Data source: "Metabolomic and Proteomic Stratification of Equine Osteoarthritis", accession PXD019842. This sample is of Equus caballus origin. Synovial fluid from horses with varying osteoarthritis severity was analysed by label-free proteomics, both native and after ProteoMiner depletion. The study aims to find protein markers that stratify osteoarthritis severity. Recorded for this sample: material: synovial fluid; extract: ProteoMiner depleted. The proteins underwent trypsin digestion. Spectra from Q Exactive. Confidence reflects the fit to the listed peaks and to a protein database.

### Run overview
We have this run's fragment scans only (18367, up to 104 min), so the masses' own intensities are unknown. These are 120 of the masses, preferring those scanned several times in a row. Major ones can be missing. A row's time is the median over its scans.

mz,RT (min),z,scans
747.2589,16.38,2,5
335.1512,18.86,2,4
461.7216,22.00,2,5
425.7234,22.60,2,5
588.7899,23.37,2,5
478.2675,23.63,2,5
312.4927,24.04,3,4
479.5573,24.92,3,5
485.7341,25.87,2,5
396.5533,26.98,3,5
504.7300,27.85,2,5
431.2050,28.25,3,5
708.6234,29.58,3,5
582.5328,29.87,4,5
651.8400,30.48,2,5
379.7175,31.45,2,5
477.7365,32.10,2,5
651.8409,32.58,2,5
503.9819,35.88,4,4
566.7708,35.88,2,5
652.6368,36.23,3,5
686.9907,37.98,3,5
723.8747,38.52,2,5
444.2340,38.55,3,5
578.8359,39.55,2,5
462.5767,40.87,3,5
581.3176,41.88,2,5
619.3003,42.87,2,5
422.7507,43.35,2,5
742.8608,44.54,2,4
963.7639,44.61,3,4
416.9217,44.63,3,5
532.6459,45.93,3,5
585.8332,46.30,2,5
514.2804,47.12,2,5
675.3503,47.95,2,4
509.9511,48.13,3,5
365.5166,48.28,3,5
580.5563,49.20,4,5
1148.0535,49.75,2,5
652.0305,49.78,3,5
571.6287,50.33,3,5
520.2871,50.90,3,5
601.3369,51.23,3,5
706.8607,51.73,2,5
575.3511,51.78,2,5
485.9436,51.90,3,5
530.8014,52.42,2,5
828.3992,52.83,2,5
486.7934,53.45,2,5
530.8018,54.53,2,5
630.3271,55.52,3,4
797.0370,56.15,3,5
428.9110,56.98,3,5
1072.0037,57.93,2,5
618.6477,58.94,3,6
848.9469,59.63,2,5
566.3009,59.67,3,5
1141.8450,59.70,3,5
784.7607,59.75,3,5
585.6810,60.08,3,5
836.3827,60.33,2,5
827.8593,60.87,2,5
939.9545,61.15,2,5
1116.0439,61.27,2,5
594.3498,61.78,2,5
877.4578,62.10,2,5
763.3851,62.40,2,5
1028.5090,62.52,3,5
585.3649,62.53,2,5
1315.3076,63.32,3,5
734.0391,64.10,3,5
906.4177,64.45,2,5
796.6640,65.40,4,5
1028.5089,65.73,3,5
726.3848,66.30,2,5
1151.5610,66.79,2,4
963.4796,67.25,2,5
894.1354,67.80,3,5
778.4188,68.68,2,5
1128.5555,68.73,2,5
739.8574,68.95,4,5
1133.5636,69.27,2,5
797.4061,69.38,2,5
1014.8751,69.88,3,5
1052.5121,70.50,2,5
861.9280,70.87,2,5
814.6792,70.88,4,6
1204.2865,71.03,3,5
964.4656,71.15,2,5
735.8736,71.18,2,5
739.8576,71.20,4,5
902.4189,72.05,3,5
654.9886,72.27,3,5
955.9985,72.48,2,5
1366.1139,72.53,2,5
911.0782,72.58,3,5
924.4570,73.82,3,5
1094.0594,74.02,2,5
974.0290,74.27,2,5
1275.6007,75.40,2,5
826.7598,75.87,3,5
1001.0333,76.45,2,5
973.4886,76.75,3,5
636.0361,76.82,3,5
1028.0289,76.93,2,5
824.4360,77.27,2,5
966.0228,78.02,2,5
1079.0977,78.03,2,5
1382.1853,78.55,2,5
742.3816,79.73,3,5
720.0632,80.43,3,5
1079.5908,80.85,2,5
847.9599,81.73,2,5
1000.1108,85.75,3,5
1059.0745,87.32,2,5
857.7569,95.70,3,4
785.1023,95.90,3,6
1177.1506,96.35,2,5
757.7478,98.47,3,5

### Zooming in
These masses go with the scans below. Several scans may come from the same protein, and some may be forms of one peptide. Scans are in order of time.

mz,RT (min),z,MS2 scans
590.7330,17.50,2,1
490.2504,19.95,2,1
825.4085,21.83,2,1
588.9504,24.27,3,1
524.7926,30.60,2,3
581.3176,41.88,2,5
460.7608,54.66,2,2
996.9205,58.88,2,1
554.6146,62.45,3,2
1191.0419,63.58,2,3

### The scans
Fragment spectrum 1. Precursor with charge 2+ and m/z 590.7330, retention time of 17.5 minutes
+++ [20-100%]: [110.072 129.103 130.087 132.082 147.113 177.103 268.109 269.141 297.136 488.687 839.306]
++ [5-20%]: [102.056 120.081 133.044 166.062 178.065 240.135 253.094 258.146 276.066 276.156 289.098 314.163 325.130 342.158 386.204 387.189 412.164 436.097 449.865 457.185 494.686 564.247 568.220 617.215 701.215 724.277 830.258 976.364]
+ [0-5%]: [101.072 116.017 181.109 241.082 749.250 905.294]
Explained peaks:
147.113	y1 +K
276.156	y2 +E
564.247	y4 +C(+57.02)Q
724.277	y5 +C(+57.02)
839.306	y6 +D
976.364	y7 +H
488.687	y7^2
342.158	b2 +(+57.02)-FH
457.185	b3 +D
617.215	b4 +C(+57.02)
129.103	y1-H2O
130.087	y1-NH3
258.146	y2-H2O
386.204	y3-H2O
387.189	y3-NH3
177.103	a1
314.163	a2
253.094	internal HD
276.066	internal DC(+57.02)
289.098	internal C(+57.02)Q
436.097	internal DC(+57.02)C(+57.02)
101.072	imm Q
102.056	imm E
110.072	imm H
120.081	imm F
133.044	imm C(cam)
Possible identities: {"(+57.02)-FHDC(+57.02)C(+57.02)QEK": "85%"}
From: Vitamin D-binding protein (GC, F6T0P6)

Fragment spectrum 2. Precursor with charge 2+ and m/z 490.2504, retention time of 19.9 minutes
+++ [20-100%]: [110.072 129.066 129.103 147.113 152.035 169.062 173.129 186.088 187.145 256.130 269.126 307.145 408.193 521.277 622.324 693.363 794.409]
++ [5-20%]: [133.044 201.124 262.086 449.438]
Explained peaks:
147.113	y1 +K
307.145	y2 +C(+57.02)
408.193	y3 +T
521.277	y4 +I
622.324	y5 +T
693.363	y6 +A
794.409	y7 +T
186.088	b2 +GQ
129.103	y1-H2O
169.062	b2-NH3
269.126	b3-H2O
262.086	internal TC(+57.02)
133.044	imm C(cam)
Possible identities: {"GQTATITC(+57.02)K": "99%"}
From: a variant or close relative of Immmunoglobulin lambda light chain variable region (IGL, A0A0A1E6A2)

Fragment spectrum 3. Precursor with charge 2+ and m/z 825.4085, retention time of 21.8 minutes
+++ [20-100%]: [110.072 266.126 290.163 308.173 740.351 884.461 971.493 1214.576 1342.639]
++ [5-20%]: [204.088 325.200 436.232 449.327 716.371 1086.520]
Explained peaks:
716.371	y7
884.461	y9 +PA
971.493	y10 +S
1086.520	y11 +D
1214.576	y12 +Q
1342.639	y13 +Q
740.351	y14^2 +H
308.173	b3 +GLH
436.232	b4 +Q
290.163	b3-H2O
266.126	internal HQ
110.072	imm H
Possible identities: {"GLHQQDSPAPNTGTAR": "90%"}
From: Complement C5 (C5, A0A9L0RMF3)

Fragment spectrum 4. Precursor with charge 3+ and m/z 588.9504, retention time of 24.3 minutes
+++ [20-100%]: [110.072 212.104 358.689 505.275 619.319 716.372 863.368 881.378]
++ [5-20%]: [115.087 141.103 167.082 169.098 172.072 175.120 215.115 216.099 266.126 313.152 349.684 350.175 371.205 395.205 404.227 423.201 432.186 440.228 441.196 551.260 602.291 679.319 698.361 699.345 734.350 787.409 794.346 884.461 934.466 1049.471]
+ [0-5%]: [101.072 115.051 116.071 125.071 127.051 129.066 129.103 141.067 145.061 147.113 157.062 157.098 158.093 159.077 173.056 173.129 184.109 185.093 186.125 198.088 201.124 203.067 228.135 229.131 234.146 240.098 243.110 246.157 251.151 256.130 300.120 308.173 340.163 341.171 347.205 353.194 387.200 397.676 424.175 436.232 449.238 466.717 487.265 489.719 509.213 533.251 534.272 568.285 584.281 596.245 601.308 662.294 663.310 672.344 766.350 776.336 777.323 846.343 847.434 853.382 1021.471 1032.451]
Relative to scan 3, the neutral mass is about 115.03 Da heavier. The peaks in common include scan 3's y7 and y9. Shifted by that mass: scan 3's b3 to 423.201 (b4 here), b4 to 551.260 (b5 here).
Explained peaks:
175.120	y1 +R
246.157	y2 +A
347.205	y3 +T
404.227	y4 +G
505.275	y5 +T
619.319	y6 +N
716.372	y7 +P
358.689	y7^2
787.409	y8 +A
884.461	y9 +P
173.056	b2 +DG
423.201	b4 +LH
212.104	b4^2
551.260	b5 +Q
679.319	b6 +Q
340.163	b6^2
794.346	b7 +D
397.676	b7^2
881.378	b8 +S
441.196	b8^2
489.719	b9^2 +P
1049.471	b10 +A
158.093	y1-NH3
229.131	y2-NH3
387.200	y4-NH3
487.265	y5-H2O
601.308	y6-H2O
602.291	y6-NH3
698.361	y7-H2O
699.345	y7-NH3
349.684	y7-H2O^2
350.175	y7-NH3^2
663.310	y13-NH3^2
533.251	b5-H2O
662.294	b6-NH3
776.336	b7-H2O
777.323	b7-NH3
863.368	b8-H2O
432.186	b8-H2O^2
1032.451	b10-NH3
145.061	a2
395.205	a4
766.350	a7
853.382	a8
1021.471	a10
141.067	internal TG-H2O
141.103	internal PA-CO
157.098	internal SP-CO
159.077	internal TG
167.082	internal SP-H2O
169.098	internal PA
185.093	internal SP
198.088	internal NT-H2O
203.067	internal DS
216.099	internal NT
251.151	internal LH
256.130	internal SPA
266.126	internal HQ
300.120	internal DSP
308.173	internal GLH
313.152	internal PNT
436.232	internal GLHQ
509.213	internal HQQD
101.072	imm Q
110.072	imm H
Possible identities: {"DGLHQQDSPAPNTGTAR": "99%"}
From: Complement C5 (C5, A0A9L0RMF3)

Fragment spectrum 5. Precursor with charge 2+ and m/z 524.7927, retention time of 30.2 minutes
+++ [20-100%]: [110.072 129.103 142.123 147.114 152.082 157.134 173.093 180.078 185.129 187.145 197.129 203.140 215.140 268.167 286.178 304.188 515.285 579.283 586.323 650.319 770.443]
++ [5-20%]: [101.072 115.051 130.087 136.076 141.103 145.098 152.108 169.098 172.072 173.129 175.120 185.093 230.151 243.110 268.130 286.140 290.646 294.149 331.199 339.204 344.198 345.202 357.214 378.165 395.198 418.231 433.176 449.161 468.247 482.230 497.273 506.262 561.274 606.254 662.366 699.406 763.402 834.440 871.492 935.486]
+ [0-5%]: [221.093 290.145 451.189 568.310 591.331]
Explained peaks:
147.114	y1 +K
294.149	y2 +M(+15.99)
395.198	y3 +T
482.230	y4 +S
579.283	y5 +P
290.145	y5^2
650.319	y6 +A
763.402	y7 +L
834.440	y8 +A
935.486	y9 +T
468.247	y9^2
215.140	b2 +IT
286.178	b3 +A
129.103	y1-H2O
130.087	y1-NH3
230.151	y2-CH4SO
331.199	y3-CH4SO
418.231	y4-CH4SO
515.285	y5-CH4SO
561.274	y5-H2O
586.323	y6-CH4SO
699.406	y7-CH4SO
770.443	y8-CH4SO
871.492	y9-CH4SO
197.129	b2-H2O
268.167	b3-H2O
187.145	a2
141.103	internal AP-CO
145.098	internal TA-CO
157.134	internal AL-CO
169.098	internal AP
173.093	internal TA
185.093	internal PS
185.129	internal AL
268.130	internal PST-H2O
286.140	internal PST
357.214	internal TALA
433.176	internal PSTM(+15.99)
Possible identities: {"ITALAPSTM(+15.99)K": "99%"}
From: Actin, cytoplasmic 1 (ACTB, P60708)

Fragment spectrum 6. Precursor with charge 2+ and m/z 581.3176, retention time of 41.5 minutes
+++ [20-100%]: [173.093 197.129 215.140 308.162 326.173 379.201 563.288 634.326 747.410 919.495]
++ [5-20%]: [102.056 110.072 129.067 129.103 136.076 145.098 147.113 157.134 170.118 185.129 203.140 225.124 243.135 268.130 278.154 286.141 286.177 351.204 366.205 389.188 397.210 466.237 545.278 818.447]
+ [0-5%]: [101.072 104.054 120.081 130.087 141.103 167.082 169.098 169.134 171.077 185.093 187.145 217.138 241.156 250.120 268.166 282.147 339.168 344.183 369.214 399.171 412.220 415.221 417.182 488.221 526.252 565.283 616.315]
Explained peaks:
147.113	y1 +K
278.154	y2 +M
379.201	y3 +T
466.237	y4 +S
563.288	y5 +P
282.147	y5^2
634.326	y6 +A
747.410	y7 +L
818.447	y8 +A
919.495	y9 +T
243.135	b2 +EI
344.183	b3 +T
415.221	b4 +A
129.103	y1-H2O
130.087	y1-NH3
545.278	y5-H2O
616.315	y6-H2O
225.124	b2-H2O
326.173	b3-H2O
397.210	b4-H2O
102.056	a1
215.140	a2
141.103	internal AP-CO
145.098	internal TA-CO
157.134	internal AL-CO
167.082	internal PS-H2O
169.098	internal AP
173.093	internal TA
185.093	internal PS
185.129	internal AL
268.130	internal PST-H2O
268.166	internal ITA-H2O
286.141	internal PST
286.177	internal ITA
369.214	internal LAPS
417.182	internal PSTM
104.054	imm M
Possible identities: {"EITALAPSTMK": "99%"}
From: Actin, cytoplasmic 1 (ACTB, P60708)

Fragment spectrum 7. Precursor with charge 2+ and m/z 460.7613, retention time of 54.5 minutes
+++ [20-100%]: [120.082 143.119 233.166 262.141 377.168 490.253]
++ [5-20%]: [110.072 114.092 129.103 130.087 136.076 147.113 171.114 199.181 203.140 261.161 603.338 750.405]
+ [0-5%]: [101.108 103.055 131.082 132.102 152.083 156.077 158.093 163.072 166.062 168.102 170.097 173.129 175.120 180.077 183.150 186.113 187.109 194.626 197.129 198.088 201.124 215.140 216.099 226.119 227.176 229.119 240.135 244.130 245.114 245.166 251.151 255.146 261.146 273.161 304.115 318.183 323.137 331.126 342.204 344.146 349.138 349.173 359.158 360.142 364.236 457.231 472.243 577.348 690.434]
Explained peaks:
147.113	y1 +K
262.141	y2 +D
377.168	y3 +D
490.253	y4 +I
603.338	y5 +I
750.405	y6 +F
171.114	b2 +GL
318.183	b3 +F
129.103	y1-H2O
130.087	y1-NH3
244.130	y2-H2O
245.114	y2-NH3
359.158	y3-H2O
360.142	y3-NH3
472.243	y4-H2O
143.119	a2
199.181	internal II-CO
201.124	internal ID-CO
227.176	internal II
229.119	internal ID
233.166	internal LF-CO
261.161	internal LF
342.204	internal IID
344.146	internal IDD
457.231	internal IIDD
101.108	imm K
120.082	imm F
Possible identities: {"GLFIIDDK": "99%"}
From: Peroxiredoxin-1 (PRDX1, F6S6J4)

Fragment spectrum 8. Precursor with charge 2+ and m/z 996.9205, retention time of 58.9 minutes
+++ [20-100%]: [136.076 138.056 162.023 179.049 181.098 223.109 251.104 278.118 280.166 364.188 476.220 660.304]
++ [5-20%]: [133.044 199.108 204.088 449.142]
Explained peaks:
179.049	y1 +C(+57.02)
278.118	y2 +V
476.220	y4 +PT
660.304	y6 +PS
251.104	b2 +SY
364.188	b3 +L
223.109	a2
181.098	internal PT-H2O
199.108	internal PT
133.044	imm C(cam)
136.076	imm Y
Possible identities: {"SYLSMVGSC(+57.02)C(+57.02)TSPSPTVC(+57.02)": "90%"}
From: Vitamin D-binding protein (GC, F6T0P6)

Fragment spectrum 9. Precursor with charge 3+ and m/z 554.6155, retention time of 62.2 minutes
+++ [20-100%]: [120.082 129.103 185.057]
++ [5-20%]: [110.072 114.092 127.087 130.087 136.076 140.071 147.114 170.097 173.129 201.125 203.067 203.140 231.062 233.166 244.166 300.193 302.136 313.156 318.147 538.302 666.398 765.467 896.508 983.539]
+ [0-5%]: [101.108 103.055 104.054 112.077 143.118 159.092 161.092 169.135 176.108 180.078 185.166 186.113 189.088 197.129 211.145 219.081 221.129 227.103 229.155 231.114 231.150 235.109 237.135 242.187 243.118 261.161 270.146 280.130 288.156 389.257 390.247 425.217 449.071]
Explained peaks:
147.114	y1 +K
390.247	y3 +SR
666.398	y5 +LY
765.467	y6 +V
896.508	y7 +M
983.539	y8 +S
231.062	b2 +DD
129.103	y1-H2O
130.087	y1-NH3
203.067	a2
161.092	internal TS-CO
173.129	internal SL-CO
189.088	internal TS
201.125	internal SL
219.081	internal SM
270.146	internal SLS-H2O
288.156	internal SLS
318.147	internal SMV
101.108	imm K
104.054	imm M
120.082	imm F
136.076	imm Y
Possible identities: {"DDFTSLSMVLYSRK": "99%"}
From: Vitamin D-binding protein (GC, F6T0P6)

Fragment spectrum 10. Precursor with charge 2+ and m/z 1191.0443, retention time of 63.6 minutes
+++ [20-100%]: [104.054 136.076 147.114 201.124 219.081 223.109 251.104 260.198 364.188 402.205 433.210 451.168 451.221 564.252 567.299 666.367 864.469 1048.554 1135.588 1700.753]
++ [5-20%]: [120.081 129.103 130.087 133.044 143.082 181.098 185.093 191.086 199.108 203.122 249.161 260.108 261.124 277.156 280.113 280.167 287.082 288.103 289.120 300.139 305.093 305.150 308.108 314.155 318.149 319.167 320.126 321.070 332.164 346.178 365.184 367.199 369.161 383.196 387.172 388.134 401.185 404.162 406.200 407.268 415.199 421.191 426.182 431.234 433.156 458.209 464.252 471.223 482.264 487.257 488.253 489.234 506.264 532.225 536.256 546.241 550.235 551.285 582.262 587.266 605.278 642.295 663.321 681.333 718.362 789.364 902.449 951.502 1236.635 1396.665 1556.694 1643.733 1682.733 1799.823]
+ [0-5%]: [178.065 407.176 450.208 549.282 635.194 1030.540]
Relative to scan 8, the neutral mass is about 388.25 Da heavier. Shared peaks include that scan's b2 and b3. Moved by the same mass: that scan's y1 to 567.299 (y4 here), y2 to 666.367 (y5 here), y4 to 864.469 (y7 here), y6 to 1048.554 (y9 here).
Explained peaks:
147.114	y1 +K
260.198	y2 +L
407.268	y3 +F
567.299	y4 +C(+57.02)
666.367	y5 +V
864.469	y7 +PT
951.502	y8 +S
1048.554	y9 +P
1135.588	y10 +S
1236.635	y11 +T
1396.665	y12 +C(+57.02)
1556.694	y13 +C(+57.02)
1643.733	y14 +S
1700.753	y15 +G
1799.823	y16 +V
251.104	b2 +SY
364.188	b3 +L
451.221	b4 +S
582.262	b5 +M
681.333	b6 +V
129.103	y1-H2O
130.087	y1-NH3
1030.540	y9-H2O
1682.733	y15-H2O
346.178	b3-H2O
433.210	b4-H2O
564.252	b5-H2O
663.321	b6-H2O
223.109	a2
181.098	internal PT-H2O
185.093	internal SP
191.086	internal SM-CO
199.108	internal PT
201.124	internal LS
219.081	internal SM
249.161	internal YL-CO
260.108	internal VC(+57.02)
277.156	internal YL
280.113	internal C(+57.02)F-CO
287.082	internal GSC(+57.02)-H2O
300.139	internal SMV-H2O
305.093	internal GSC(+57.02)
308.108	internal C(+57.02)F
314.155	internal LSM-H2O
318.149	internal SMV
321.070	internal C(+57.02)C(+57.02)
332.164	internal LSM
383.196	internal PSPT
404.162	internal VGSC(+57.02)
407.176	internal VC(+57.02)F
421.191	internal C(+57.02)FL
431.234	internal LSMV
458.209	internal PTVC(+57.02)
482.264	internal PSPTV
605.278	internal PTVC(+57.02)F
642.295	internal PSPTVC(+57.02)
718.362	internal PTVC(+57.02)FL
104.054	imm M
120.081	imm F
133.044	imm C(cam)
136.076	imm Y
Possible identities: {"SYLSMVGSC(+57.02)C(+57.02)TSPSPTVC(+57.02)FLK": "99%"}
From: Vitamin D-binding protein (GC, F6T0P6)

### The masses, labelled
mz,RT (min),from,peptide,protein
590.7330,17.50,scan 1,(+57.02)-FHDC(+57.02)C(+57.02)QEK,Vitamin D-binding protein (F6T0P6)
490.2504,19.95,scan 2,GQTATITC(+57.02)K,a variant or close relative of IGL
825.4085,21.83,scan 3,GLHQQDSPAPNTGTAR,Complement C5 (A0A9L0RMF3)
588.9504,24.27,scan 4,DGLHQQDSPAPNTGTAR,Complement C5 (A0A9L0RMF3)
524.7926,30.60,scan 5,ITALAPSTM(+15.99)K,ACTB
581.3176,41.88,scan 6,EITALAPSTMK,ACTB
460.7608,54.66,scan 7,GLFIIDDK,PRDX1
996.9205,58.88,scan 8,SYLSMVGSC(+57.02)C(+57.02)TSPSPTVC(+57.02),Vitamin D-binding protein (F6T0P6)
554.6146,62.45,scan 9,DDFTSLSMVLYSRK,Vitamin D-binding protein (F6T0P6)
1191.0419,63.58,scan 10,SYLSMVGSC(+57.02)C(+57.02)TSPSPTVC(+57.02)FLK,Vitamin D-binding protein (F6T0P6)

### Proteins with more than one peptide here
- Scans 1, 8, 9 and 10: 4 peptides of Vitamin D-binding protein (GC, F6T0P6). These scans cover residues 52-65, 195-215 and 310-317 of its 488 residues.
- Scans 3 and 4: 2 peptides of Complement C5 (C5, A0A9L0RMF3). These scans cover residues 1230-1246 of its 1679 residues.
- Scans 5 and 6: 2 peptides of Actin, cytoplasmic 1 (ACTB, P60708). These scans cover residues 316-326 of its 375 residues.